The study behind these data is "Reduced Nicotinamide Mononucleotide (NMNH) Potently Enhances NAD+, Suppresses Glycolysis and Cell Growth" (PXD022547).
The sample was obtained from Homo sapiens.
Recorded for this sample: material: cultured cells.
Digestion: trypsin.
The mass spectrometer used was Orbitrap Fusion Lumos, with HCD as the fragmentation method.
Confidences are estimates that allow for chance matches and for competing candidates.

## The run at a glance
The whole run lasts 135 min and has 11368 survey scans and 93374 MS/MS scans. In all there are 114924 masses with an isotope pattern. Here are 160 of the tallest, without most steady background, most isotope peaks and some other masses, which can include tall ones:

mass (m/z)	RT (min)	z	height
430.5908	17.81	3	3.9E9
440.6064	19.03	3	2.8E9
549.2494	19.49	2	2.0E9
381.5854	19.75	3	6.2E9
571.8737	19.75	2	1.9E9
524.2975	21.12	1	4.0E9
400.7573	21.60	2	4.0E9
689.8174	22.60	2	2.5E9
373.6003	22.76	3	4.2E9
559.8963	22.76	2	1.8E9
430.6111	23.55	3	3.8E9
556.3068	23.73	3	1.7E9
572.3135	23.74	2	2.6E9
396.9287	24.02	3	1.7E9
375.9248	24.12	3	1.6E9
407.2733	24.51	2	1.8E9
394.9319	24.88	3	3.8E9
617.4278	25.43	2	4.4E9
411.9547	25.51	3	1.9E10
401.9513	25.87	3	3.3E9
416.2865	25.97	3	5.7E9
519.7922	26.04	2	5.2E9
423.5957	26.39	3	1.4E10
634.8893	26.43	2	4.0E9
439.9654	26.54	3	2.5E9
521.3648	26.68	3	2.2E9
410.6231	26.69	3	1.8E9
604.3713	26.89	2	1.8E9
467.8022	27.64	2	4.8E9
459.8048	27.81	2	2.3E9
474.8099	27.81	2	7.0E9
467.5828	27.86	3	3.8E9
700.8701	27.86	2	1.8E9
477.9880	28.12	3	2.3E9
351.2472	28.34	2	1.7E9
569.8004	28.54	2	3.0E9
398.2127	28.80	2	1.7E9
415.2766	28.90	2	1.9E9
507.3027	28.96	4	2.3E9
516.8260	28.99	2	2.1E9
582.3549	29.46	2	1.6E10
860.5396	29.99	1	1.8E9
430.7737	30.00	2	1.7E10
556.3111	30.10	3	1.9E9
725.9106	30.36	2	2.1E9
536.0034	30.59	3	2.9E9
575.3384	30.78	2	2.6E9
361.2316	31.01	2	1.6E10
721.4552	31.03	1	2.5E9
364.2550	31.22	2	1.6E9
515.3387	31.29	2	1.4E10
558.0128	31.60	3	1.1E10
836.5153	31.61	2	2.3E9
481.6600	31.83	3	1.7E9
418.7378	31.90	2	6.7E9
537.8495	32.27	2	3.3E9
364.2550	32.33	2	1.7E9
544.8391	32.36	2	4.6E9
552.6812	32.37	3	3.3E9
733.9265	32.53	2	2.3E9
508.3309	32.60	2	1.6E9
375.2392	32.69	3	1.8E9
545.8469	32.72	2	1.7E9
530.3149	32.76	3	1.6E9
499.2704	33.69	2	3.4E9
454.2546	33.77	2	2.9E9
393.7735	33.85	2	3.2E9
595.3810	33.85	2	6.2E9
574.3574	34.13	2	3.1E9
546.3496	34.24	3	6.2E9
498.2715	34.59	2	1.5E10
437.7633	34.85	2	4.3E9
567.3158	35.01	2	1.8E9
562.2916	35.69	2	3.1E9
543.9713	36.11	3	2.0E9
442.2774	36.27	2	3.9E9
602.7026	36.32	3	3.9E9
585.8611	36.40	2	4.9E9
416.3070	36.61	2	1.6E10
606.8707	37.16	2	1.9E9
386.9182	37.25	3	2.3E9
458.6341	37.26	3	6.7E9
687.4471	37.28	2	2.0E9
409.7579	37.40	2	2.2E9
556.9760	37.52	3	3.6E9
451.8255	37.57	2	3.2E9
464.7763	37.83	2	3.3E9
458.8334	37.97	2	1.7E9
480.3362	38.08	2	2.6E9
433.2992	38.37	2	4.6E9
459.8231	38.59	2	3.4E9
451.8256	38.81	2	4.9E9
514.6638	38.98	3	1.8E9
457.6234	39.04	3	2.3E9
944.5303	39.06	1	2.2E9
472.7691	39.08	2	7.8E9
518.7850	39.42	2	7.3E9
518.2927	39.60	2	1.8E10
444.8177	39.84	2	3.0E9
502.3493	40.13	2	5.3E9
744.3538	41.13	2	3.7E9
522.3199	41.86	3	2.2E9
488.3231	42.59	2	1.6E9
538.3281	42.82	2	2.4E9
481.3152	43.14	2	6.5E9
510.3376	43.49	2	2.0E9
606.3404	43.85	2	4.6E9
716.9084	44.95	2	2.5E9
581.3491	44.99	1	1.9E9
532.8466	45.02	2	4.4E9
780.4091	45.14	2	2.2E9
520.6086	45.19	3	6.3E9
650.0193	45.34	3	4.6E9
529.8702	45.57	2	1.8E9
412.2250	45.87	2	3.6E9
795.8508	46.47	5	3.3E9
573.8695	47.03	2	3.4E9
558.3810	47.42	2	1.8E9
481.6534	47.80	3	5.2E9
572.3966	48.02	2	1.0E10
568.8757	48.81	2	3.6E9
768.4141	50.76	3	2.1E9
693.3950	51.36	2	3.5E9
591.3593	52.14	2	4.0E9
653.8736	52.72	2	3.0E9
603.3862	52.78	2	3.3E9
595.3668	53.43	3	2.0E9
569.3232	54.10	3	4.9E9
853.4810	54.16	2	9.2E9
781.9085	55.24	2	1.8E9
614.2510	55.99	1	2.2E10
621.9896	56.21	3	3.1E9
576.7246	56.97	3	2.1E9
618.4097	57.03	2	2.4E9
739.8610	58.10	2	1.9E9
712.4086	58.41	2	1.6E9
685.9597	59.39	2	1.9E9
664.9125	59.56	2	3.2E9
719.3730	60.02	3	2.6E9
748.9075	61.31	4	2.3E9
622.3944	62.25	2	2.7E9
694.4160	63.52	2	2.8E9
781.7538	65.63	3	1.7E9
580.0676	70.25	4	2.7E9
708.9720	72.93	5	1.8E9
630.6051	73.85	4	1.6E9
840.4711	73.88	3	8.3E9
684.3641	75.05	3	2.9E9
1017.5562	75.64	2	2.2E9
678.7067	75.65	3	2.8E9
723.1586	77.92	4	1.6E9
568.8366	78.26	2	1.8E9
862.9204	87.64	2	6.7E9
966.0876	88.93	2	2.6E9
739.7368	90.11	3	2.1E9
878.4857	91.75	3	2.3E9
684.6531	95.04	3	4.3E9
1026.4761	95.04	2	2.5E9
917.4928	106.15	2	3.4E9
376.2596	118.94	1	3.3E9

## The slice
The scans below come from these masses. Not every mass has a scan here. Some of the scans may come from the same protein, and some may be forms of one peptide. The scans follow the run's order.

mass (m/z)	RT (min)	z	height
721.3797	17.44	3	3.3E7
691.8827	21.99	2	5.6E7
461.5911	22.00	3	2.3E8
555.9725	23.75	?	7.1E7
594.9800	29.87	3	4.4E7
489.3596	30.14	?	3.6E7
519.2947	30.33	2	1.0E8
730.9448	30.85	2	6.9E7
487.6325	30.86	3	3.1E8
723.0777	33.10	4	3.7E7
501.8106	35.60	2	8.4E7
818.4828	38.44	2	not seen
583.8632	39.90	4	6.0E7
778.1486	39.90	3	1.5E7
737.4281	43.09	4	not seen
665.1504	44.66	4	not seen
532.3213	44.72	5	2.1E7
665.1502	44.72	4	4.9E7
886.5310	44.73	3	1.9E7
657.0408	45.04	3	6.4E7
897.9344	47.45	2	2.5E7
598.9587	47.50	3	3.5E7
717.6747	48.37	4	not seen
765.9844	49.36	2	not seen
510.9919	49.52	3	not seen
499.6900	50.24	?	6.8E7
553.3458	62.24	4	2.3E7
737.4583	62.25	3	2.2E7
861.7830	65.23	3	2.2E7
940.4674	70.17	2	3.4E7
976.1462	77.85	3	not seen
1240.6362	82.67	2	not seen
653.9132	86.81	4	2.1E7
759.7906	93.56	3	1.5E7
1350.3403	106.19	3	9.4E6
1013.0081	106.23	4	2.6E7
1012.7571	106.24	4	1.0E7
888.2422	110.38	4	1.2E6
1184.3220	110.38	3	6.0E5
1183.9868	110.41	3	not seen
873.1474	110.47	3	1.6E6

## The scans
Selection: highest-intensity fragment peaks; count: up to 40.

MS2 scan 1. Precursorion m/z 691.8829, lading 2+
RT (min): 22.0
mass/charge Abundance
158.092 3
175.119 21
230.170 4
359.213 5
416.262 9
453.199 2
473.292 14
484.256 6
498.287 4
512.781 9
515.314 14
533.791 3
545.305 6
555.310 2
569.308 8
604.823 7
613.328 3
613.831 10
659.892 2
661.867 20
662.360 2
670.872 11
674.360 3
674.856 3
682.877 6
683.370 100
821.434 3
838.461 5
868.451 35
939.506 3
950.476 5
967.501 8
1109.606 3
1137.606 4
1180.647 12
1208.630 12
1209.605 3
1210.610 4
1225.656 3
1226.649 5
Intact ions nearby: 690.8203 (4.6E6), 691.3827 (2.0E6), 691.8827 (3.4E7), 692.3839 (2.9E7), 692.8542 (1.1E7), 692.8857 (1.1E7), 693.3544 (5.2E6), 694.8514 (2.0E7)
Marked peaks:
mz,ion
158.092,y1-NH3
175.119,y1
230.170,whole tag
359.213,b1
416.262,y4
453.199,int PPEE
484.256,b6++
498.287,b2-NH3
512.781,y9++
515.314,b2
533.791,b7++
545.305,y5
569.308,b8++
604.823,b9++
682.877,precursor-H2O++
683.370,precursor-NH3++
821.434,b5-NH3
838.461,b5
868.451,y8
939.506,a6
950.476,b6-NH3
967.501,b6
1137.606,b8
ID: [+229.1629]-ERPPEEVAAR (prob. 99%)
From: MICOS complex subunit MIC60 (IMMT, Q16891)

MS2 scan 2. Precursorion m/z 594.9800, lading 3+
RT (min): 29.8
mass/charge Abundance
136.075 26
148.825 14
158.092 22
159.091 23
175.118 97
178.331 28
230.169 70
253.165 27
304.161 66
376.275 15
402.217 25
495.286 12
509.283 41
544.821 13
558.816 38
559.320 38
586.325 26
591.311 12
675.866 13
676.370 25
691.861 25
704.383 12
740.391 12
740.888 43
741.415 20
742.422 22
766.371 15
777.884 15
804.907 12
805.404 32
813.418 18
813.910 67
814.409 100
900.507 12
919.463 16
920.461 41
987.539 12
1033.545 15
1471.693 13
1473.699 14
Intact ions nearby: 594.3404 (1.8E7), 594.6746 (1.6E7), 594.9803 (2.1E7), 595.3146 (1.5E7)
Marked peaks:
mz,ion
136.075,immonium Y
158.092,y1-NH3
175.118,y1
230.169,whole tag
304.161,y2
402.217,b2
509.283,b5++
558.816,b6++
559.320,b6++ isotope
675.866,b8++
740.391,b9++
766.371,y6
804.907,b10++
ID: [+229.1629]-GDK[+229.1629]EEVAYEER (prob. 99%)
From: Heme-binding protein 1 (HEBP1, Q9NRV9)

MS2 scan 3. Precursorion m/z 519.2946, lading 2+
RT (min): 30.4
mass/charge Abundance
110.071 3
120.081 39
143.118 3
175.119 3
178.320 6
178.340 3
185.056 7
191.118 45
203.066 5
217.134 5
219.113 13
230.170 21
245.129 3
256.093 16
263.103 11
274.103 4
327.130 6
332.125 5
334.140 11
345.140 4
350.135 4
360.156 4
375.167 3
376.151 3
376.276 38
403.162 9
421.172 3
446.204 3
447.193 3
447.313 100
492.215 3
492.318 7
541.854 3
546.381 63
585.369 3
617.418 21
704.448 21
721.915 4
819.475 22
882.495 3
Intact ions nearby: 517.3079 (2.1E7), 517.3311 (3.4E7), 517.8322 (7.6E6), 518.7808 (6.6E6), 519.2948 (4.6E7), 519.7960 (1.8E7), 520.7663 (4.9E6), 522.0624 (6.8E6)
Marked peaks:
mz,ion
120.081,immonium F
185.056,int DS-H2O
191.118,a2
203.066,int DS
219.113,b2
230.170,whole tag
256.093,int DSA-H2O
263.103,int FD
274.103,int DSA
332.125,int FDS-H2O
334.140,b3
350.135,int FDS
376.276,y1
403.162,b4-H2O
421.172,b4
447.313,y2
546.381,y3
617.418,y4
704.448,y5
819.475,y6
ID: AFDSAVAK[+229.1629] (prob. 99%)
From: MICOS complex subunit MIC60 (IMMT, Q16891)

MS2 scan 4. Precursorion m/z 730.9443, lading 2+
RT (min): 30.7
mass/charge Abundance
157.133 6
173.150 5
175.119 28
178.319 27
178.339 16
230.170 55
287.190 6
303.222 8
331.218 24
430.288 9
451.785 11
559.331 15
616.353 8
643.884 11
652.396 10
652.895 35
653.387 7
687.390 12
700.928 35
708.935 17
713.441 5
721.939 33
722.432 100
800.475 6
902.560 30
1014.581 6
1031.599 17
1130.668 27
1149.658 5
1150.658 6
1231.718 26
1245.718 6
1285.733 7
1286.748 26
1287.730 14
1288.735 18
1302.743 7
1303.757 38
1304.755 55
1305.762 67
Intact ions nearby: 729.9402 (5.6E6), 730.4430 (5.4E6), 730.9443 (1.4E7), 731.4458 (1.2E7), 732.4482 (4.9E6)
Marked peaks:
mz,ion
175.119,y1
230.170,whole tag
303.222,a1
331.218,b1
430.288,b2
451.785,y6++
559.331,b3
616.353,b4
643.884,b8++
687.390,b5
721.939,precursor-H2O++
722.432,precursor-NH3++
800.475,b6
902.560,y6
1014.581,y7-NH3
1031.599,y7
1130.668,y8
1286.748,b8
ID: [+229.1629]-TVEGALK[+229.1629]ER (prob. 99%)
From: MICOS complex subunit MIC60 (IMMT, Q16891)

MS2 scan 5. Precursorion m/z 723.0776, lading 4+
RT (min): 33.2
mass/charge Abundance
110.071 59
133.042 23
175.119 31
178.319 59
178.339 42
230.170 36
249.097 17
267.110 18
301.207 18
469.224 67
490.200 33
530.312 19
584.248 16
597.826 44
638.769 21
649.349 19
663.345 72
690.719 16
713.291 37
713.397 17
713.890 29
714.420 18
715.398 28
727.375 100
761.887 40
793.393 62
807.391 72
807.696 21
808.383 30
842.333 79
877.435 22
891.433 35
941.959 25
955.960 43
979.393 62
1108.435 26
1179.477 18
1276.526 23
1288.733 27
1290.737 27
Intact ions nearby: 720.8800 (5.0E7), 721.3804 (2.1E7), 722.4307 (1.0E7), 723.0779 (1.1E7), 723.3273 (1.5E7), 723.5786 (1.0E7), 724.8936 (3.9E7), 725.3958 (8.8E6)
Marked peaks:
mz,ion
110.071,immonium H
133.042,immonium C(cam)
175.119,y1
230.170,whole tag
249.097,int EH-H2O
267.110,int EH
301.207,b1
469.224,y3
490.200,y7++
530.312,b4
584.248,y4
597.826,b10++
638.769,y10++
663.345,b11++
713.291,y5
715.398,b6
727.375,b12++
807.391,b13++
807.696,b20+++
842.333,y6
891.433,b15++
955.960,b16++
979.393,y7
1108.435,y8
1179.477,y9
1276.526,y10
ID: [+229.1629]-AAASGQPRPEMQC[+57.0215]PAEHEEDMYR (prob. 99%)
From: Ubiquitin thioesterase otulin (OTULIN, Q96BN8)

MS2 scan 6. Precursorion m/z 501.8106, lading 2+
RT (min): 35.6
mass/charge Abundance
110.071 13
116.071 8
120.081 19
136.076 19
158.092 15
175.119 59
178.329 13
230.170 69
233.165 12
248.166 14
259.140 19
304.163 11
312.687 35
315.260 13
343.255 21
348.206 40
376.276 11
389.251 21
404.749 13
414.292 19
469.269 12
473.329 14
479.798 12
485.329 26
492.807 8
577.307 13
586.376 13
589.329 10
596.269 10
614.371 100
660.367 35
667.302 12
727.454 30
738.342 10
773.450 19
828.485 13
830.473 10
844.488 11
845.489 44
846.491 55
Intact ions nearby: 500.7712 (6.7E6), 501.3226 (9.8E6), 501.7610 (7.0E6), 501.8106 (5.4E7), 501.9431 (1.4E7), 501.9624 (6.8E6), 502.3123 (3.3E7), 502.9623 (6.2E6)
Marked peaks:
mz,ion
158.092,y1-NH3
175.119,y1
230.170,whole tag
259.140,y2-NH3
315.260,a1
343.255,b1
389.251,y3
414.292,b2
485.329,b3
492.807,precursor-H2O++
586.376,a4
589.329,y5
614.371,b4
660.367,y6
727.454,b5
ID: [+229.1629]-LAAEITR (prob. 99%)
From: Myosin phosphatase Rho-interacting protein (MPRIP, Q6WCQ1)

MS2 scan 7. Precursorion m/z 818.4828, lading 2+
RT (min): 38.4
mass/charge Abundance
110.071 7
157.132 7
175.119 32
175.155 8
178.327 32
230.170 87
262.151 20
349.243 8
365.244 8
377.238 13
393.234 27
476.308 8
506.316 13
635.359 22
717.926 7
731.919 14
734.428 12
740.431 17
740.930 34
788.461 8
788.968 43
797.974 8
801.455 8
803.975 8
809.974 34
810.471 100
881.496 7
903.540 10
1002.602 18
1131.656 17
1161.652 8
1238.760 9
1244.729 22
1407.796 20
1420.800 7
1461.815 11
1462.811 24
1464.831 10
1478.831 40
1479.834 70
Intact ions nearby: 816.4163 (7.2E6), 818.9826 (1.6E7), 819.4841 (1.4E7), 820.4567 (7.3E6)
Marked peaks:
mz,ion
175.119,y1
230.170,whole tag
262.151,y2
349.243,a1
377.238,b1
476.308,b2
788.461,y5-NH3
809.974,precursor-NH3++
ID: [+229.1629]-FVNQLK[+229.1629]GESR (prob. 90%)
From: MICOS complex subunit MIC60 (IMMT, Q16891)
Probable co-eluting peptide: [+229.1629]-YIEVFK[+229.1629]SHR (2+, m/z 818.98): b2 506.316, b3 635.359, b4 734.428, b5 881.496, y5 903.540, y6 1002.602, b6 1238.760, y8 1244.729

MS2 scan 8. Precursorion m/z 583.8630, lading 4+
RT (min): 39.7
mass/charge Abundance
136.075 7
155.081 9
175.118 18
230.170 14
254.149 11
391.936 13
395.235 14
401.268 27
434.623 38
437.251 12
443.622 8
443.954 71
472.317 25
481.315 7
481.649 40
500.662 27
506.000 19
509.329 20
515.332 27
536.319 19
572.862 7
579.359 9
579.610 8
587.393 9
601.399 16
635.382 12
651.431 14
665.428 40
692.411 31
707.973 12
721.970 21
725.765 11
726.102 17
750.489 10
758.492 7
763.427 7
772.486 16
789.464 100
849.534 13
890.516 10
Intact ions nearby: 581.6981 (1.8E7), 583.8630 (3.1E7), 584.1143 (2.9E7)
Marked peaks:
mz,ion
136.075,immonium Y
155.081,int PG
175.118,y1
230.170,whole tag
254.149,int PGV
395.235,y7++
401.268,b4+++
437.251,y3
443.954,b5+++
481.649,b6+++
515.332,b7+++
536.319,y4
579.359,precursor-H2O++++
579.610,precursor-NH3++++
601.399,b4++
665.428,b5++
692.411,y6
721.970,b6++
789.464,y7
849.534,b9++
890.516,y8
ID: [+229.1629]-K[+229.1629]K[+229.1629]QEQLTPGVVYVR (prob. 99%)
From: MKI67 FHA domain-interacting nucleolar phosphoprotein (NIFK, Q9BYG3)

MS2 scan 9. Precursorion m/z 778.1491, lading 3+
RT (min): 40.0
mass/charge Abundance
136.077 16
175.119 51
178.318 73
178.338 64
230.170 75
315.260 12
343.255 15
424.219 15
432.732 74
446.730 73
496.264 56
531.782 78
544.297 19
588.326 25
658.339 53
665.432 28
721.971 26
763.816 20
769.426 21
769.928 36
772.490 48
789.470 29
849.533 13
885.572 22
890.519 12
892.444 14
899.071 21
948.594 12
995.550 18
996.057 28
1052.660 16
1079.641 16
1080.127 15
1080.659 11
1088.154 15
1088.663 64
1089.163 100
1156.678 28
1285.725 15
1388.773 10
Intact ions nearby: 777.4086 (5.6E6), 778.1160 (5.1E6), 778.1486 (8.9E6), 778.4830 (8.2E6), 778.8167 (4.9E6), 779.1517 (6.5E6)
The same neutral mass as scan 8, in a different charge state and at about the same time. The peaks in common include scan 8's b5++, b6++, b9++, y1, y7 and y8.
Marked peaks:
mz,ion
136.077,immonium Y
175.119,y1
230.170,whole tag
665.432,b5++
721.971,b6++
772.490,b7++
789.470,y7
849.533,b9++
890.519,y8
899.071,b10++
948.594,b11++
1388.773,y12
ID: [+229.1629]-K[+229.1629]K[+229.1629]QEQLTPGVVYVR (prob. 99%)
From: MKI67 FHA domain-interacting nucleolar phosphoprotein (NIFK, Q9BYG3)

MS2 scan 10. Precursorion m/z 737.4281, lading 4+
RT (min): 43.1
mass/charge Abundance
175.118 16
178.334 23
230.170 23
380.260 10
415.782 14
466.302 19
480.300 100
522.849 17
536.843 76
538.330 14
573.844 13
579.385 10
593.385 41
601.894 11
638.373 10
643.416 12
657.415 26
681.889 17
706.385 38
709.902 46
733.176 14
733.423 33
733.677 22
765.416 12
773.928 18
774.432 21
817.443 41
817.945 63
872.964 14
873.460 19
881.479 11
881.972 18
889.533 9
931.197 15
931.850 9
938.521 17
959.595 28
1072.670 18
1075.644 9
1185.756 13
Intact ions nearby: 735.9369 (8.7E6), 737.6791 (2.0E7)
Marked peaks:
mz,ion
175.118,y1
230.170,whole tag
380.260,b3++
415.782,b4++
480.300,b5++
536.843,b6++
538.330,y8++
573.844,y9++
593.385,b7++
657.415,b8++
706.385,y18+++
709.902,y12++
733.176,precursor-NH3++++
733.423,precursor-NH3++++ isotope
733.677,precursor-NH3++++ 2nd isotope
765.416,y13-NH3++
773.928,y13++
774.432,y13++ isotope
817.443,y14++
817.945,y14++ isotope
872.964,y15-NH3++
873.460,y15-NH3++ isotope
881.479,y15++
959.595,b5
1072.670,b6
1075.644,y8
1185.756,b7
ID: [+229.1629]-K[+229.1629]TAAELLQSQGSQAGGSQTLK[+229.1629]R (prob. 99%)
From: Septin-6 (SEPTIN6, Q14141)

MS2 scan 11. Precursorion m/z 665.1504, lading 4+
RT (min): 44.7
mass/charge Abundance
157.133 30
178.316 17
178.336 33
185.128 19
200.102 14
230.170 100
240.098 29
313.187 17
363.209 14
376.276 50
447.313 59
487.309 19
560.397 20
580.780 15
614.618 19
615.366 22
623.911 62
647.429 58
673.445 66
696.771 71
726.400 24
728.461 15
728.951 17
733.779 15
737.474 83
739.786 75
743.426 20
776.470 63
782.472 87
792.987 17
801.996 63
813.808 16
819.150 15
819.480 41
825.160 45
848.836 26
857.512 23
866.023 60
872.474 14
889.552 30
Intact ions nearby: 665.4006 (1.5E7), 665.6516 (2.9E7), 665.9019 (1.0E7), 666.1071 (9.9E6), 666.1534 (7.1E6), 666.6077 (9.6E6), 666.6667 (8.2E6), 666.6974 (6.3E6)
Marked peaks:
mz,ion
157.133,a2
185.128,b2
200.102,int AQ
230.170,whole tag
313.187,b3
376.276,y1
447.313,y2
487.309,int EK[+229.1629]
560.397,y3
615.366,int QEK[+229.1629]
623.911,y7++
647.429,y4
673.445,y8++
696.771,y12+++
737.474,y9++
739.786,y13+++
743.426,int QQEK[+229.1629]
776.470,y5
782.472,y14+++
792.987,y10-H2O++
801.996,y10++
825.160,y15+++
848.836,y16+++
857.512,y11-NH3++
866.023,y11++
889.552,y6
ID: LAQQEK[+229.1629]QEQVK[+229.1629]IESLAK[+229.1629] (prob. 99%)
From: MICOS complex subunit MIC60 (IMMT, Q16891)

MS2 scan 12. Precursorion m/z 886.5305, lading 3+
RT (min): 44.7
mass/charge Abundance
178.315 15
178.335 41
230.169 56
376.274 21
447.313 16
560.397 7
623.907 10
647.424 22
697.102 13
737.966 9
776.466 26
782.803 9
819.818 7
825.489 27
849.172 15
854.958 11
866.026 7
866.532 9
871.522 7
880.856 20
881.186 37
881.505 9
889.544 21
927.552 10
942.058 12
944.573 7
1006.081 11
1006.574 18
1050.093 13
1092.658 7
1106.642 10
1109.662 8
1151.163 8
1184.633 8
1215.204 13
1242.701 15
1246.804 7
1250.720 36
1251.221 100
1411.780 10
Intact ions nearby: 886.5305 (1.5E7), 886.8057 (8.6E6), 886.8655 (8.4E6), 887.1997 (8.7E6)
Same neutral mass as scan 11, at another charge and at about the same time. Shared peaks include that scan's y1, y2, y3, y4, y5, y6, y7++ and y11++.
Marked peaks:
mz,ion
230.169,whole tag
376.274,y1
447.313,y2
560.397,y3
623.907,y7++
647.424,y4
776.466,y5
866.026,y11++
866.532,y11++ isotope
880.856,precursor-NH3+++
881.186,precursor-NH3+++ isotope
889.544,y6
927.552,b6
1006.081,b13++
1006.574,b13++ isotope
1184.633,b8
1246.804,y7
1411.780,b10
ID: LAQQEK[+229.1629]QEQVK[+229.1629]IESLAK[+229.1629] (prob. 99%)
From: MICOS complex subunit MIC60 (IMMT, Q16891)

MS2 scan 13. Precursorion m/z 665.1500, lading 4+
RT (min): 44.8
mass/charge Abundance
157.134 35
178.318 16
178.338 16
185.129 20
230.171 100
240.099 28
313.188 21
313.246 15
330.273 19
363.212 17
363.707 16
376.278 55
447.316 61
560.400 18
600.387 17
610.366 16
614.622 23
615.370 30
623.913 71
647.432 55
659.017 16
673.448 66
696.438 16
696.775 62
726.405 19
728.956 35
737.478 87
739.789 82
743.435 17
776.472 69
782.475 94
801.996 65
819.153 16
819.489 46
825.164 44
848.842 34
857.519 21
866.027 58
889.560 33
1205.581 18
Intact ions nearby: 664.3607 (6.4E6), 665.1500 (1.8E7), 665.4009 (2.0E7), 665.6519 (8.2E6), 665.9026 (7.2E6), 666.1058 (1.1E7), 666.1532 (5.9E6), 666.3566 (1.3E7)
The same neutral mass as scan 12, in a different charge state and at about the same time. Recurring here: scan 12's y1, y2, y3, y4, y5, y6, y7++ and y11++.
Marked peaks:
mz,ion
157.134,a2
185.129,b2
230.171,whole tag
313.188,b3
376.278,y1
447.316,y2
560.400,y3
615.370,int QEK[+229.1629]
623.913,y7++
647.432,y4
673.448,y8++
696.775,y12+++
737.478,y9++
739.789,y13+++
776.472,y5
782.475,y14+++
801.996,y10++
825.164,y15+++
848.842,y16+++
857.519,y11-NH3++
866.027,y11++
889.560,y6
ID: LAQQEK[+229.1629]QEQVK[+229.1629]IESLAK[+229.1629] (prob. 99%)
From: MICOS complex subunit MIC60 (IMMT, Q16891)

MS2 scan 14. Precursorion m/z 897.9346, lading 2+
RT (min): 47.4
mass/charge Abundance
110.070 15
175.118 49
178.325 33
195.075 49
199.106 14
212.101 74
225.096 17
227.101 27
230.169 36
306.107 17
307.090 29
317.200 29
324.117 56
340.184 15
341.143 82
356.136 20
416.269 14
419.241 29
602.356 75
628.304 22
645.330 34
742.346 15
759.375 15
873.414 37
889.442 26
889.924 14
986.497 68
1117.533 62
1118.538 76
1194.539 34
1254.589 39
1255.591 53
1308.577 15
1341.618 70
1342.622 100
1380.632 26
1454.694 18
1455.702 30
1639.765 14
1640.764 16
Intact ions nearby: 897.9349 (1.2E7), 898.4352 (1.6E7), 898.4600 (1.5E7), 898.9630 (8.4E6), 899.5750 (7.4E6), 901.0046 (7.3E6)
Marked peaks:
mz,ion
110.070,immonium H
175.118,y1
195.075,b2-NH3
199.106,int PE-CO
212.101,b2
225.096,int SH
227.101,int PE
324.117,b3-NH3
340.184,int PEI
341.143,b3
356.136,int SHM
419.241,y3
628.304,y5-NH3
645.330,y5
742.346,y6-NH3
759.375,y6
873.414,y7
986.497,y8
1117.533,y9
1118.538,y9 isotope
1254.589,y10
1255.591,y10 isotope
1341.618,y11
1342.622,y11 isotope
1454.694,y12
1455.702,y12 isotope
ID: NPEISHMLNNPELMR (prob. 99%)
From: Ubiquilin-4 (UBQLN4, Q9NRR5)

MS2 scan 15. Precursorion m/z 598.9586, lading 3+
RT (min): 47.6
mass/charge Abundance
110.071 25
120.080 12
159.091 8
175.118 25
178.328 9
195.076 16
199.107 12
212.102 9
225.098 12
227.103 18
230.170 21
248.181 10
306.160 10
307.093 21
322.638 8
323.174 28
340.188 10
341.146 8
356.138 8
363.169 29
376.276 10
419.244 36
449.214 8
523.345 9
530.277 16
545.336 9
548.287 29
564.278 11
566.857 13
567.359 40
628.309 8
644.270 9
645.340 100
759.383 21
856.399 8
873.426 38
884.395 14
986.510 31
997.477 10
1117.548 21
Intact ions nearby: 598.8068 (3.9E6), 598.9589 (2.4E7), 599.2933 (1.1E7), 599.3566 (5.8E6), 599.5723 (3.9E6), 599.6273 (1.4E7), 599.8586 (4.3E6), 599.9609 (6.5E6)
Same neutral mass as scan 14, in a different charge state and at about the same time. The peaks in common include scan 14's b3, y1, y3, y5, y6, y7, y8 and y9.
Marked peaks:
mz,ion
110.071,immonium H
175.118,y1
195.076,b2-NH3
199.107,int PE-CO
212.102,b2
225.098,int SH
227.103,int PE
306.160,y2
323.174,y5++
340.188,int PEI
341.146,b3
356.138,int SHM
419.244,y3
530.277,y4-H2O
548.287,y4
564.278,int PEISH
628.309,y5-NH3
645.340,y5
759.383,y6
856.399,y7-NH3
873.426,y7
986.510,y8
1117.548,y9
ID: NPEISHMLNNPELMR (prob. 99%)
From: Ubiquilin-4 (UBQLN4, Q9NRR5)

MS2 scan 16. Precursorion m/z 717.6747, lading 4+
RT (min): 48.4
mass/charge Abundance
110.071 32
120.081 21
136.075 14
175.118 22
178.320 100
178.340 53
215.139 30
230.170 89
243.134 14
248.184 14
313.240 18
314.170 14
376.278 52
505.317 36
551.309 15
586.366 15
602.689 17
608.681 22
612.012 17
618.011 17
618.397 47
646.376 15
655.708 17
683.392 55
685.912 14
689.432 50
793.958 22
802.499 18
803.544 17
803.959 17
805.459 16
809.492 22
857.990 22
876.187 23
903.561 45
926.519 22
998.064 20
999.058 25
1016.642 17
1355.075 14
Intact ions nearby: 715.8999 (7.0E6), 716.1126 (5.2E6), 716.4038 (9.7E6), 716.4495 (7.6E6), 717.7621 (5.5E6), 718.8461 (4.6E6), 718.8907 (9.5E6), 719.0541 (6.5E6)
Marked peaks:
mz,ion
110.071,immonium H
215.139,a2
230.170,whole tag
243.134,b2
314.170,b3
376.278,y1
505.317,y2
618.011,b12+++
618.397,y3
655.708,b13+++
689.432,y4
793.958,b10++
857.990,b11++
903.561,y6
926.519,b12++
1016.642,y7
ID: ELAEQK[+229.1629]ATEK[+229.1629]QHITLALEK[+229.1629] (prob. 99%)
From: MICOS complex subunit MIC60 (IMMT, Q16891)

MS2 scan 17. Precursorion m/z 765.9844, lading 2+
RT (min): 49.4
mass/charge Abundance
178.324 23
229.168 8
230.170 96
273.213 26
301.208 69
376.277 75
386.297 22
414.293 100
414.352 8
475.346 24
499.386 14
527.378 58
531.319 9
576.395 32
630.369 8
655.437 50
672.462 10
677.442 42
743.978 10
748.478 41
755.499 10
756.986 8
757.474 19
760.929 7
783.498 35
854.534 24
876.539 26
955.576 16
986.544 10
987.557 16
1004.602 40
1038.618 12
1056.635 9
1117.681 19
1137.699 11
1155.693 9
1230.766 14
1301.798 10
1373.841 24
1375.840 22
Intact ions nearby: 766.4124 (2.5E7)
Marked peaks:
mz,ion
230.170,whole tag
273.213,a1
301.208,b1
376.277,y1
386.297,a2
414.293,b2
475.346,y2
499.386,a3
527.378,b3
576.395,y3
655.437,b4
677.442,y4
748.478,y5
755.499,a5
756.986,precursor-H2O++
757.474,precursor-NH3++
783.498,b5
854.534,b6
876.539,y6
955.576,b7
1004.602,y7
1038.618,b8-H2O
1056.635,b8
1117.681,y8
1155.693,b9
1230.766,y9
ID: [+229.1629]-ALIQQATTVK[+229.1629] (prob. 99%)
From: Large ribosomal subunit protein uL6 (RPL9, P32969)

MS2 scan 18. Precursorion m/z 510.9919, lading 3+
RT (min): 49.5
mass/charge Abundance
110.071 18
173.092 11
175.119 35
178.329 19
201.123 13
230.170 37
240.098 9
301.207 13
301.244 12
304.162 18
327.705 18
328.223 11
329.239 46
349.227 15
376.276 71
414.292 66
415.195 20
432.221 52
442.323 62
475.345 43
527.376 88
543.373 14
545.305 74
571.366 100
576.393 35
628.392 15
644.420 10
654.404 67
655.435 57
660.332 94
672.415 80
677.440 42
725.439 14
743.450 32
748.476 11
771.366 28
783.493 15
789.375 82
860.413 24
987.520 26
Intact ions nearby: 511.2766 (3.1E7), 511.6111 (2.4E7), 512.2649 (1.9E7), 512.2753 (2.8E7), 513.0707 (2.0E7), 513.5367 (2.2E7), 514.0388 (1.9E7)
The same neutral mass as scan 17, at another charge and at about the same time. Recurring here: scan 17's b3, b4, b5, y1, y2, y3, y4 and y5.
Marked peaks:
mz,ion
230.170,whole tag
301.207,b1
376.276,y1
414.292,b2
475.345,y2
527.376,b3
576.393,y3
655.435,b4
677.440,y4
748.476,y5
783.493,b5
ID: [+229.1629]-ALIQQATTVK[+229.1629] (prob. 99%)
From: Large ribosomal subunit protein uL6 (RPL9, P32969)

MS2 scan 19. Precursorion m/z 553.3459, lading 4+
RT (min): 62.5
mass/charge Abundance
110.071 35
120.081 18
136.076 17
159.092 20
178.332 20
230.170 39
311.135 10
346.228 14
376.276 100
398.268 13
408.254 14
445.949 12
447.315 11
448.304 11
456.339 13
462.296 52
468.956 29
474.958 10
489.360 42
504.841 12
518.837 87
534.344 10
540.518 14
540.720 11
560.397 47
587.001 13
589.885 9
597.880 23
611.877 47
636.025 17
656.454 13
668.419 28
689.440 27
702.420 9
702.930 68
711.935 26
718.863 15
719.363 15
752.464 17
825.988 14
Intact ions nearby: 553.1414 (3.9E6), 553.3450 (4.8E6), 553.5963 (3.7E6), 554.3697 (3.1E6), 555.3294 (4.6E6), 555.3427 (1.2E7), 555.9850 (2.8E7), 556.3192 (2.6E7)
Marked peaks:
mz,ion
110.071,immonium H
159.092,immonium W
230.170,whole tag
346.228,b5+++
376.276,y1
398.268,b3++
408.254,b6+++
445.949,b7+++
462.296,b4++
474.958,b8+++
489.360,y2
518.837,b5++
560.397,y3
611.877,b6++
668.419,b7++
689.440,y4
702.930,b8-H2O++
711.935,b8++
752.464,b9-H2O++
825.988,b10++
ID: [+229.1629]-K[+229.1629]AHQLWLSVEALK[+229.1629] (prob. 99%)
From: MICOS complex subunit MIC60 (IMMT, Q16891)

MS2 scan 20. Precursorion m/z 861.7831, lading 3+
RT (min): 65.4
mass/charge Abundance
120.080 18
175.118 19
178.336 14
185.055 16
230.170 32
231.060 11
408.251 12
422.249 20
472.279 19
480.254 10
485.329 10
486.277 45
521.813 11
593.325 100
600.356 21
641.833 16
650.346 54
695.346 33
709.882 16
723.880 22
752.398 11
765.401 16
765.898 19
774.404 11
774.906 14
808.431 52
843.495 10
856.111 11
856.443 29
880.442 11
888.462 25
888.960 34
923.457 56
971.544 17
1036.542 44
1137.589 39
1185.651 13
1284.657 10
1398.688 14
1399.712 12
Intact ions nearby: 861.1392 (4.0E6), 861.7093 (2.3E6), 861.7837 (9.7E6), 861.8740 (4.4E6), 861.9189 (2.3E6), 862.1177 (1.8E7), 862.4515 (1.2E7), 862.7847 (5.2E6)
Marked peaks:
mz,ion
120.080,immonium F
175.118,y1
230.170,whole tag
422.249,b5++
480.254,y4
486.277,b6++
593.325,b8++
641.833,b9-NH3++
650.346,b9++
695.346,y6
723.880,b10++
765.401,b11-H2O++
765.898,b11-NH3++
774.404,b11++
774.906,b11++ isotope
808.431,y7
843.495,b5
856.111,precursor-NH3+++
856.443,precursor-NH3+++ isotope
888.462,b13++
888.960,b13++ isotope
923.457,y8
971.544,b6
1036.542,y9
1137.589,y10
1185.651,b8
1284.657,y11
ID: [+229.1629]-RLSQEQVDNFTLDINTAYAR (prob. 99%)
From: MICOS complex subunit MIC60 (IMMT, Q16891)

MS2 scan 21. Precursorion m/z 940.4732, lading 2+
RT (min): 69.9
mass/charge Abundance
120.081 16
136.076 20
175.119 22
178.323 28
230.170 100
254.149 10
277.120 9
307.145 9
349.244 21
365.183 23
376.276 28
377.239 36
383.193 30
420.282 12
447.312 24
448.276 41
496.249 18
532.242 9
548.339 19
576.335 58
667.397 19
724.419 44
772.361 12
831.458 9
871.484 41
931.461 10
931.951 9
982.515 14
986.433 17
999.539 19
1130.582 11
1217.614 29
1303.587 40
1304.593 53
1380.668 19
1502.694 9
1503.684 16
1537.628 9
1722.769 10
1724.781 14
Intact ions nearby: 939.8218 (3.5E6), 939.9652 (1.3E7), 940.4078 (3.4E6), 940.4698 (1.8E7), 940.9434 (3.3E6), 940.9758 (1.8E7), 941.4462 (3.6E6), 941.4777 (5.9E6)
Marked peaks:
mz,ion
120.081,immonium F
136.076,immonium Y
230.170,whole tag
376.276,y1
383.193,b4-H2O
447.312,y2
667.397,y4
724.419,y5
871.484,y6
931.461,precursor-H2O++
931.951,precursor-NH3++
982.515,y7-NH3
999.539,y7
1130.582,y8
1217.614,y9
1380.668,y10
ID: EGITVYSMQFGGYAK[+229.1629] (prob. 99%)
From: Heme-binding protein 1 (HEBP1, Q9NRV9)

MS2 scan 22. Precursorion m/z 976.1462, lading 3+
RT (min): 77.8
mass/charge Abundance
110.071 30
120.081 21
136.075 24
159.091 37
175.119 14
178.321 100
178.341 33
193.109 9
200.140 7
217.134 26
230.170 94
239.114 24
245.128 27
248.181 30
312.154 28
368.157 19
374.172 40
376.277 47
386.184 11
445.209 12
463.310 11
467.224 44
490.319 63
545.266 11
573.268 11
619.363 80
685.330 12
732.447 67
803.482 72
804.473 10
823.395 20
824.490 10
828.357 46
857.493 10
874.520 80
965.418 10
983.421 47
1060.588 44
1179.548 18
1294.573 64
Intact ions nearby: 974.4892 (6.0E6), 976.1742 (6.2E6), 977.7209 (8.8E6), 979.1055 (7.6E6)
Marked peaks:
mz,ion
110.071,immonium H
120.081,immonium F
159.091,immonium W
217.134,int PF-CO
230.170,whole tag
239.114,b2
245.128,int PF
312.154,int PVD
368.157,b3
374.172,int PFE
376.277,y1
386.184,int AQW
445.209,int PFEA
467.224,b4
490.319,y2
573.268,int PFEAQ
619.363,y3
732.447,y4
803.482,y5
823.395,b8
857.493,y6-NH3
874.520,y6
965.418,b9-H2O
983.421,b9
1179.548,b11
1294.573,b12
ID: HTEVPTGTC[+57.0215]PVDPFEAQWAALENK[+229.1629] (prob. 99%)
From: Protein numb homolog (NUMB, P49757)

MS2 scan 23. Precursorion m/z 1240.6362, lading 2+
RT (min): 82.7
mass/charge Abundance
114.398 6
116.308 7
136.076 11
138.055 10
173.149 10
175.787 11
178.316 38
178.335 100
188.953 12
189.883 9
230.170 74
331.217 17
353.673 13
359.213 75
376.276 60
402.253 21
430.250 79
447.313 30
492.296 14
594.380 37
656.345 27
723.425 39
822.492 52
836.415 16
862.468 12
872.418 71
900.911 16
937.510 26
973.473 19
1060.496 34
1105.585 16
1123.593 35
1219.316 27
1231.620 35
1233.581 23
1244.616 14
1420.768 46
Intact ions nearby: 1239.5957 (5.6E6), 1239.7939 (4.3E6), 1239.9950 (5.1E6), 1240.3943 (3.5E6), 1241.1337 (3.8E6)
Marked peaks:
mz,ion
230.170,whole tag
331.217,a1
359.213,b1
376.276,y1
402.253,a2
430.250,b2
447.313,y2
594.380,y3
656.345,b4
723.425,y4
822.492,y5
872.418,b6
973.473,b7
1060.496,b8
1105.585,y7-H2O
1123.593,y7
1231.620,precursor-H2O++
1420.768,y10
ID: [+229.1629]-EAPETDTSPSLWDVEFAK[+229.1629] (prob. 99%)
From: Small ribosomal subunit protein mS31 (MRPS31, Q92665)

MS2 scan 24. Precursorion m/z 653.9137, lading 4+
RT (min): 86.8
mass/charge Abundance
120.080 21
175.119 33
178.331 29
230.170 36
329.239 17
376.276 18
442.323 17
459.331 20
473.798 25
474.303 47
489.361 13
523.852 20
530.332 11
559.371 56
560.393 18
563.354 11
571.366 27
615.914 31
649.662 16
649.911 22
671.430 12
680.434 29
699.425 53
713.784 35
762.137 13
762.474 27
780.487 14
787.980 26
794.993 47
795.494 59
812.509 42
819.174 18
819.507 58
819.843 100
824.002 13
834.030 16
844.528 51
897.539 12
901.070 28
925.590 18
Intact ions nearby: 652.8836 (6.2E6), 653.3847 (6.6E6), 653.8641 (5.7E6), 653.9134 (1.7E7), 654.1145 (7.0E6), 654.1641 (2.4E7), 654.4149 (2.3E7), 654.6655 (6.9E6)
Marked peaks:
mz,ion
175.119,y1
230.170,whole tag
329.239,b1
442.323,b2
473.798,y6++
474.303,y4
530.332,y10+++
563.354,y11+++
571.366,b3
649.662,precursor-NH3++++
649.911,precursor-NH3++++ isotope
671.430,a4
699.425,b4
713.784,b13+++
762.137,y16+++
762.474,y16+++ isotope
780.487,b15+++
794.993,y10++
795.494,y10++ isotope
812.509,b5
834.030,b11++
844.528,y11++
901.070,y12++
925.590,b6
ID: [+229.1629]-VIEQLLVGLK[+229.1629]DK[+229.1629]DTVVR (prob. 99%)
From: Tubulin-specific chaperone D (TBCD, Q9BTW9)

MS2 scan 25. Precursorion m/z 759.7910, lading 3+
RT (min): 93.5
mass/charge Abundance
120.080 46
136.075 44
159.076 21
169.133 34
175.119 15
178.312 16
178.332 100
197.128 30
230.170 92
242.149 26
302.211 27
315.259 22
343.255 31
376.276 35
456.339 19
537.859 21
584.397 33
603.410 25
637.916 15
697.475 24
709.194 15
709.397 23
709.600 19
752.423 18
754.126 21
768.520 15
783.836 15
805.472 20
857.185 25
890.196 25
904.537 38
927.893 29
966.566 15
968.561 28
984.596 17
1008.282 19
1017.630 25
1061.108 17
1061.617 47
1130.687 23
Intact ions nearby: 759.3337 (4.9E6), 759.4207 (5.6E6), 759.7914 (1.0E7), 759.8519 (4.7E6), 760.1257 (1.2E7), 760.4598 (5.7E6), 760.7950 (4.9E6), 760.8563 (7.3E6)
Marked peaks:
mz,ion
136.075,immonium Y
175.119,y1
230.170,whole tag
302.211,y3++
315.259,a1
343.255,b1
456.339,b2
584.397,b3
603.410,y3
697.475,b4
768.520,b5
805.472,y5
904.537,y6
984.596,b7
1017.630,y7
ID: [+229.1629]-ILQIAESYLIVSDK[+229.1629]AR (prob. 99%)
From: Tubulin-specific chaperone D (TBCD, Q9BTW9)

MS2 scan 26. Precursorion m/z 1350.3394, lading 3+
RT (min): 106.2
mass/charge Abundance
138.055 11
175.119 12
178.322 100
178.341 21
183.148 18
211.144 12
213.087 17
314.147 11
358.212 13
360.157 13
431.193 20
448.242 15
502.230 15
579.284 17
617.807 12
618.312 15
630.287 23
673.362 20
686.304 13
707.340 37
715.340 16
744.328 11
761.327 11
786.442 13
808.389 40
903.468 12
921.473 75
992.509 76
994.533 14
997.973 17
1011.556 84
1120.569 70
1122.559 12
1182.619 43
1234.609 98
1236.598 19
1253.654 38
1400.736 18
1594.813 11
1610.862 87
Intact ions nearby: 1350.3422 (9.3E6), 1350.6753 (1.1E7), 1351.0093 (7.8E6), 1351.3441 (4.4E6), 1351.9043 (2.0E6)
Marked peaks:
mz,ion
175.119,y1
183.148,int PL-CO
211.144,int PL
213.087,int PD
314.147,int AQN
358.212,int PLF
360.157,int PDF
431.193,int PDFA
448.242,b2
502.230,int PDFAA
579.284,b3
630.287,int PDFAAQ
673.362,y5
707.340,b4
786.442,y6
808.389,b5
903.468,b6-H2O
921.473,b6
992.509,b7
994.533,y8-NH3
1011.556,y8
1120.569,b8
1182.619,y10
1234.609,b9
1253.654,y11
1400.736,y12
1610.862,y14
ID: [+229.1629]-SMMQTLAQNPDFAAQMMVNVPLFAGNPQLQEQLR with an M+1 precursor (prob. 70%); alternatively [+229.1629]-SMMQTLAQNPDFAAQMMVN[+0.9840]VPLFAGNPQLQEQLR (prob. 20%)
Either deamidation, or the instrument picked a heavier isotope.
From: Ubiquilin-4 (UBQLN4, Q9NRR5)

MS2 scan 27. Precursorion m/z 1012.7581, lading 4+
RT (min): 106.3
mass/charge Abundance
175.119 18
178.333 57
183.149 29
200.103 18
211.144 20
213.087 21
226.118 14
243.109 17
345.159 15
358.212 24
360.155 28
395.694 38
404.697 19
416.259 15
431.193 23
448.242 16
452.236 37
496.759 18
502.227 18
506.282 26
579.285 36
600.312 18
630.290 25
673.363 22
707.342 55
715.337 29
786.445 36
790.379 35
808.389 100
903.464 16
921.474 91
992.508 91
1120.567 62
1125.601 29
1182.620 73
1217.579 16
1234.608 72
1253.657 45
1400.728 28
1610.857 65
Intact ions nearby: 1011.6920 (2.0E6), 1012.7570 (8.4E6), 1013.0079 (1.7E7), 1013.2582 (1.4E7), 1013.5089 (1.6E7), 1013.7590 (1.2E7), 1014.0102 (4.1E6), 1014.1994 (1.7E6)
Marked peaks:
mz,ion
175.119,y1
183.149,int PL-CO
200.103,int AQ
211.144,int PL
213.087,int PD
226.118,int PQ
243.109,int QN
345.159,int MVN
358.212,int PLF
360.155,int PDF
416.259,y3
431.193,int PDFA
448.242,b2
502.227,int PDFAA
506.282,y8++
579.285,b3
600.312,int PLFAGN
630.290,int PDFAAQ
673.363,y5
707.342,b4
786.445,y6
790.379,b5-H2O
808.389,b5
903.464,b6-H2O
921.474,b6
992.508,b7
1120.567,b8
1125.601,y9
1182.620,y10
1217.579,b9-NH3
1234.608,b9
1253.657,y11
1400.728,y12
1610.857,y14
ID: [+229.1629]-SMMQTLAQNPDFAAQMMVNVPLFAGNPQLQEQLR (prob. 99%)
From: Ubiquilin-4 (UBQLN4, Q9NRR5)

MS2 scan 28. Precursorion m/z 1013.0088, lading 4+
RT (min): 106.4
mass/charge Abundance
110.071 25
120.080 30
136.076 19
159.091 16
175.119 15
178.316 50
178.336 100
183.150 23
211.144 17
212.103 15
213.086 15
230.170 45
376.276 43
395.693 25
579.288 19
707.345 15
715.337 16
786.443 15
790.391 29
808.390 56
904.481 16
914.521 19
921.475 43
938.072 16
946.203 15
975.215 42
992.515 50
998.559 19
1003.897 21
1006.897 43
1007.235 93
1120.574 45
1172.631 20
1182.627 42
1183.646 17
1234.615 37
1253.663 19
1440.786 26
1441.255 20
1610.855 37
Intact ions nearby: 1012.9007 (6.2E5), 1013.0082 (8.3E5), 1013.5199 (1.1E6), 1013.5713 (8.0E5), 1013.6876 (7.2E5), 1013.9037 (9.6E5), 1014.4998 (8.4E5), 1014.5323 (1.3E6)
Marked peaks:
mz,ion
120.080,immonium F
175.119,y1
230.170,whole tag
579.288,b3
707.345,b4
786.443,y6
790.391,b5-H2O
808.390,b5
921.475,b6
992.515,b7
1120.574,b8
1182.627,y10
1234.615,b9
1253.663,y11
1610.855,y14
ID: [+229.1629]-SMMQTLAQNPDFAAQMMVNVPLFAGNPQLQEQLR with an M+1 precursor (prob. 90%)
From: Ubiquilin-4 (UBQLN4, Q9NRR5)

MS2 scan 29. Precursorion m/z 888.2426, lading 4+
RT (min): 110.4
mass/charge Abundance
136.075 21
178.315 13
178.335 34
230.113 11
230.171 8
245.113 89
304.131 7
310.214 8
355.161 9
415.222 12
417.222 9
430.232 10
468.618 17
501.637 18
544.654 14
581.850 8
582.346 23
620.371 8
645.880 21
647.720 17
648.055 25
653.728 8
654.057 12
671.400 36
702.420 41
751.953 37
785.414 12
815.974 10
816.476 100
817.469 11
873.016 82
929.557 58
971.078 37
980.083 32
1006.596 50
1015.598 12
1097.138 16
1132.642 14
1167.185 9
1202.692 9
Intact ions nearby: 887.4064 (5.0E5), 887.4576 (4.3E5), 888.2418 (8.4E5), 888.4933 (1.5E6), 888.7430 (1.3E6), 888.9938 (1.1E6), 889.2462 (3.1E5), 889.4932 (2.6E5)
Marked peaks:
mz,ion
136.075,immonium Y
230.113,int TQ
230.171,whole tag
245.113,y2
355.161,y3-H2O
430.232,int TTQV
581.850,b6++
645.880,b7++
702.420,b8++
751.953,b9++
816.476,b10++
873.016,b11++
929.557,b12++
971.078,b13-H2O++
980.083,b13++
1006.596,b14-H2O++
1015.598,b14++
1097.138,b15++
1132.642,b16++
1202.692,b18-H2O++
ID: [+229.1629]-MTLETK[+229.1629]QIVEILTAYASAVGIGTTQVQPE (prob. 90%)
From: MICOS complex subunit MIC60 (IMMT, Q16891)

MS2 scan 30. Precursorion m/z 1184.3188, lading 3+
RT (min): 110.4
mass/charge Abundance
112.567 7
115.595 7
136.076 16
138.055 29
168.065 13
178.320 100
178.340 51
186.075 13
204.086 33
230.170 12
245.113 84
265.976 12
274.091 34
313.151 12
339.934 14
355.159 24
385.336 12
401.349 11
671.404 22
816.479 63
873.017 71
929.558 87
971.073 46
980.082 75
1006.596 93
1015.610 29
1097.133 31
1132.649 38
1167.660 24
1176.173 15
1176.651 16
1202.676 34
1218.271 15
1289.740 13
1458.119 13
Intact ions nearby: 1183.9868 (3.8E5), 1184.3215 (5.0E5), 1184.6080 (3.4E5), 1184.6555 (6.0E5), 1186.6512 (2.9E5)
Marked peaks:
mz,ion
136.076,immonium Y
230.170,whole tag
245.113,y2
355.159,y3-H2O
816.479,b10++
873.017,b11++
929.558,b12++
971.073,b13-H2O++
980.082,b13++
1006.596,b14-H2O++
1015.610,b14++
1097.133,b15++
1132.649,b16++
1167.660,b17-NH3++
1176.173,b17++
1202.676,b18-H2O++
1289.740,b20++
ID: [+229.1629]-MTLETK[+229.1629]QIVEILTAYASAVGIGTTQVQPE with an M+1 precursor (prob. 85%); alternatively something else (prob. 15%)
From: MICOS complex subunit MIC60 (IMMT, Q16891)

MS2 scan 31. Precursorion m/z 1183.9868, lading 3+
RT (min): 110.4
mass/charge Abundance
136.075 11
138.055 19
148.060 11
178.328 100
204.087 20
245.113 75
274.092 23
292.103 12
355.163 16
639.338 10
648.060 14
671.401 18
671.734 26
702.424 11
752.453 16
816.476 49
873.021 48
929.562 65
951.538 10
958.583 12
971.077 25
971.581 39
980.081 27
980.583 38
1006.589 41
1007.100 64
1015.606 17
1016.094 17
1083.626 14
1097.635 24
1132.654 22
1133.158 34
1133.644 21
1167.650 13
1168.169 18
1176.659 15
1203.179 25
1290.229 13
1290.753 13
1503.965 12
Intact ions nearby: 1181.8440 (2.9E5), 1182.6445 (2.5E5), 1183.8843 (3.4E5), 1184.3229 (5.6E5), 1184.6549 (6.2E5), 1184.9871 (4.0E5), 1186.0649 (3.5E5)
The same neutral mass as scan 29, in a different charge state and at about the same time. Recurring here: scan 29's b8++, b10++, b11++, b12++, b13++, b14++, b16++ and y2.
Marked peaks:
mz,ion
136.075,immonium Y
148.060,y1
245.113,y2
355.163,y3-H2O
702.424,b8++
816.476,b10++
873.021,b11++
929.562,b12++
971.077,b13-H2O++
971.581,b13-NH3++
980.081,b13++
980.583,b13++ isotope
1006.589,b14-H2O++
1007.100,b14-NH3++
1015.606,b14++
1132.654,b16++
1133.158,b16++ isotope
1167.650,b17-NH3++
1203.179,b18-NH3++
1290.753,b7
ID: [+229.1629]-MTLETK[+229.1629]QIVEILTAYASAVGIGTTQVQPE (prob. 90%)
From: MICOS complex subunit MIC60 (IMMT, Q16891)

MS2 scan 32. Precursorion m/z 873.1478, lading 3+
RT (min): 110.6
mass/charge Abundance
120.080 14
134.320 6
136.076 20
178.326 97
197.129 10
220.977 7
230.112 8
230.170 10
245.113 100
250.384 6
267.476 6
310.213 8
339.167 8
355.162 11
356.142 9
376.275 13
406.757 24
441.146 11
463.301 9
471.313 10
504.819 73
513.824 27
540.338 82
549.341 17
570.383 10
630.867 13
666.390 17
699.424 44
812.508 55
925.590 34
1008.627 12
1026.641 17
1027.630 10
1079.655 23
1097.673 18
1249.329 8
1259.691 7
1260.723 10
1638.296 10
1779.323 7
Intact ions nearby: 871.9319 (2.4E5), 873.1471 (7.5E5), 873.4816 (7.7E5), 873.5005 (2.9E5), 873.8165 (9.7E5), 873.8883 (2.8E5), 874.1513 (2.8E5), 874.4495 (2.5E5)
Marked peaks:
mz,ion
136.076,immonium Y
230.112,int TQ
230.170,whole tag
245.113,y2
355.162,y3-H2O
356.142,y3-NH3
471.313,b2
570.383,b3
699.424,b4
812.508,b5
925.590,b6
1008.627,b7-H2O
1026.641,b7
1079.655,b8-H2O
1097.673,b8
ID: [+229.1629]-QIVEILTAYASAVGIGTTQVQPE (prob. 90%)
From: MICOS complex subunit MIC60 (IMMT, Q16891)

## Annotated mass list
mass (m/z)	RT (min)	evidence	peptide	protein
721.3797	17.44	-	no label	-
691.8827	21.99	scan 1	[+229.1629]-ERPPEEVAAR	IMMT
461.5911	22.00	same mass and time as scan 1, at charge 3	[+229.1629]-ERPPEEVAAR	IMMT
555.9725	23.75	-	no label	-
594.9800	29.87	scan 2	[+229.1629]-GDK[+229.1629]EEVAYEER	HEBP1
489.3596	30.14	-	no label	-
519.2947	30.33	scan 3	AFDSAVAK[+229.1629]	IMMT
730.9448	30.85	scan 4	[+229.1629]-TVEGALK[+229.1629]ER	IMMT
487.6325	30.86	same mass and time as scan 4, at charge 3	[+229.1629]-TVEGALK[+229.1629]ER	IMMT
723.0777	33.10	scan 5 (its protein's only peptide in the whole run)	[+229.1629]-AAASGQPRPEMQC[+57.0215]PAEHEEDMYR	OTULIN (rests on one peptide)
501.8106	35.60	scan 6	[+229.1629]-LAAEITR	MPRIP
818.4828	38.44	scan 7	[+229.1629]-FVNQLK[+229.1629]GESR	IMMT
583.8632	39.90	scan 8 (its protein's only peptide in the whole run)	[+229.1629]-K[+229.1629]K[+229.1629]QEQLTPGVVYVR	NIFK (rests on one peptide)
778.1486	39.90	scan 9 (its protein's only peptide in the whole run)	[+229.1629]-K[+229.1629]K[+229.1629]QEQLTPGVVYVR	NIFK (rests on one peptide)
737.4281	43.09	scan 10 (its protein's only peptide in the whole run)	[+229.1629]-K[+229.1629]TAAELLQSQGSQAGGSQTLK[+229.1629]R	SEPTIN6 (rests on one peptide)
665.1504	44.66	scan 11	LAQQEK[+229.1629]QEQVK[+229.1629]IESLAK[+229.1629]	IMMT
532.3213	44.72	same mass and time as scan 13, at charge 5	LAQQEK[+229.1629]QEQVK[+229.1629]IESLAK[+229.1629]	IMMT
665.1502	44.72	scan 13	LAQQEK[+229.1629]QEQVK[+229.1629]IESLAK[+229.1629]	IMMT
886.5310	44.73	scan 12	LAQQEK[+229.1629]QEQVK[+229.1629]IESLAK[+229.1629]	IMMT
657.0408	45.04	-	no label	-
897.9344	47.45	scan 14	NPEISHMLNNPELMR	UBQLN4
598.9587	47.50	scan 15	NPEISHMLNNPELMR	UBQLN4
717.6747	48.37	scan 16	ELAEQK[+229.1629]ATEK[+229.1629]QHITLALEK[+229.1629]	IMMT
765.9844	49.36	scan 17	[+229.1629]-ALIQQATTVK[+229.1629]	RPL9
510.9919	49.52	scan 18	[+229.1629]-ALIQQATTVK[+229.1629]	RPL9
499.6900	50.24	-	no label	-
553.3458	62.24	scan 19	[+229.1629]-K[+229.1629]AHQLWLSVEALK[+229.1629]	IMMT
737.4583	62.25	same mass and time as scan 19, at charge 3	[+229.1629]-K[+229.1629]AHQLWLSVEALK[+229.1629]	IMMT
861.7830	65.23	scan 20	[+229.1629]-RLSQEQVDNFTLDINTAYAR	IMMT
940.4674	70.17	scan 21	EGITVYSMQFGGYAK[+229.1629]	HEBP1
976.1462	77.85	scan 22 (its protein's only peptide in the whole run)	HTEVPTGTC[+57.0215]PVDPFEAQWAALENK[+229.1629]	NUMB (rests on one peptide)
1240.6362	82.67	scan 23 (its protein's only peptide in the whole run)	[+229.1629]-EAPETDTSPSLWDVEFAK[+229.1629]	MRPS31 (rests on one peptide)
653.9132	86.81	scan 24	[+229.1629]-VIEQLLVGLK[+229.1629]DK[+229.1629]DTVVR	TBCD
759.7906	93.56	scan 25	[+229.1629]-ILQIAESYLIVSDK[+229.1629]AR	TBCD
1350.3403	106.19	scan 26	[+229.1629]-SMMQTLAQNPDFAAQMMVNVPLFAGNPQLQEQLR with an M+1 precursor (uncertain)	UBQLN4
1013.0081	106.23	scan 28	[+229.1629]-SMMQTLAQNPDFAAQMMVNVPLFAGNPQLQEQLR with an M+1 precursor	UBQLN4
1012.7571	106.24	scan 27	[+229.1629]-SMMQTLAQNPDFAAQMMVNVPLFAGNPQLQEQLR	UBQLN4
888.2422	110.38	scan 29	[+229.1629]-MTLETK[+229.1629]QIVEILTAYASAVGIGTTQVQPE	IMMT
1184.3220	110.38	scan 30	[+229.1629]-MTLETK[+229.1629]QIVEILTAYASAVGIGTTQVQPE with an M+1 precursor	IMMT
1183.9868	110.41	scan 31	[+229.1629]-MTLETK[+229.1629]QIVEILTAYASAVGIGTTQVQPE	IMMT
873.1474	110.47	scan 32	[+229.1629]-QIVEILTAYASAVGIGTTQVQPE	IMMT

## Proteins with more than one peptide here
- Scans 1, 3, 4, 7, 11, 12, 13, 16, 19, 20, 29, 30, 31 and 32: 10 peptides of MICOS complex subunit MIC60 (IMMT, Q16891). These scans cover residues 196-222, 276-284, 418-436, 444-451, 526-545, 565-577, 709-718 and 730-758 of its 758 residues.
- Scans 2 and 21: 2 peptides of Heme-binding protein 1 (HEBP1, Q9NRV9). These scans cover residues 24-34 and 126-140 of its 189 residues.
- Scans 14, 15, 26, 27 and 28: 2 peptides of Ubiquilin-4 (UBQLN4, Q9NRR5). These scans cover residues 232-246 and 408-441 of its 601 residues.
- Scans 24 and 25: 2 peptides of Tubulin-specific chaperone D (TBCD, Q9BTW9). These scans cover residues 189-204 and 361-377 of its 1192 residues.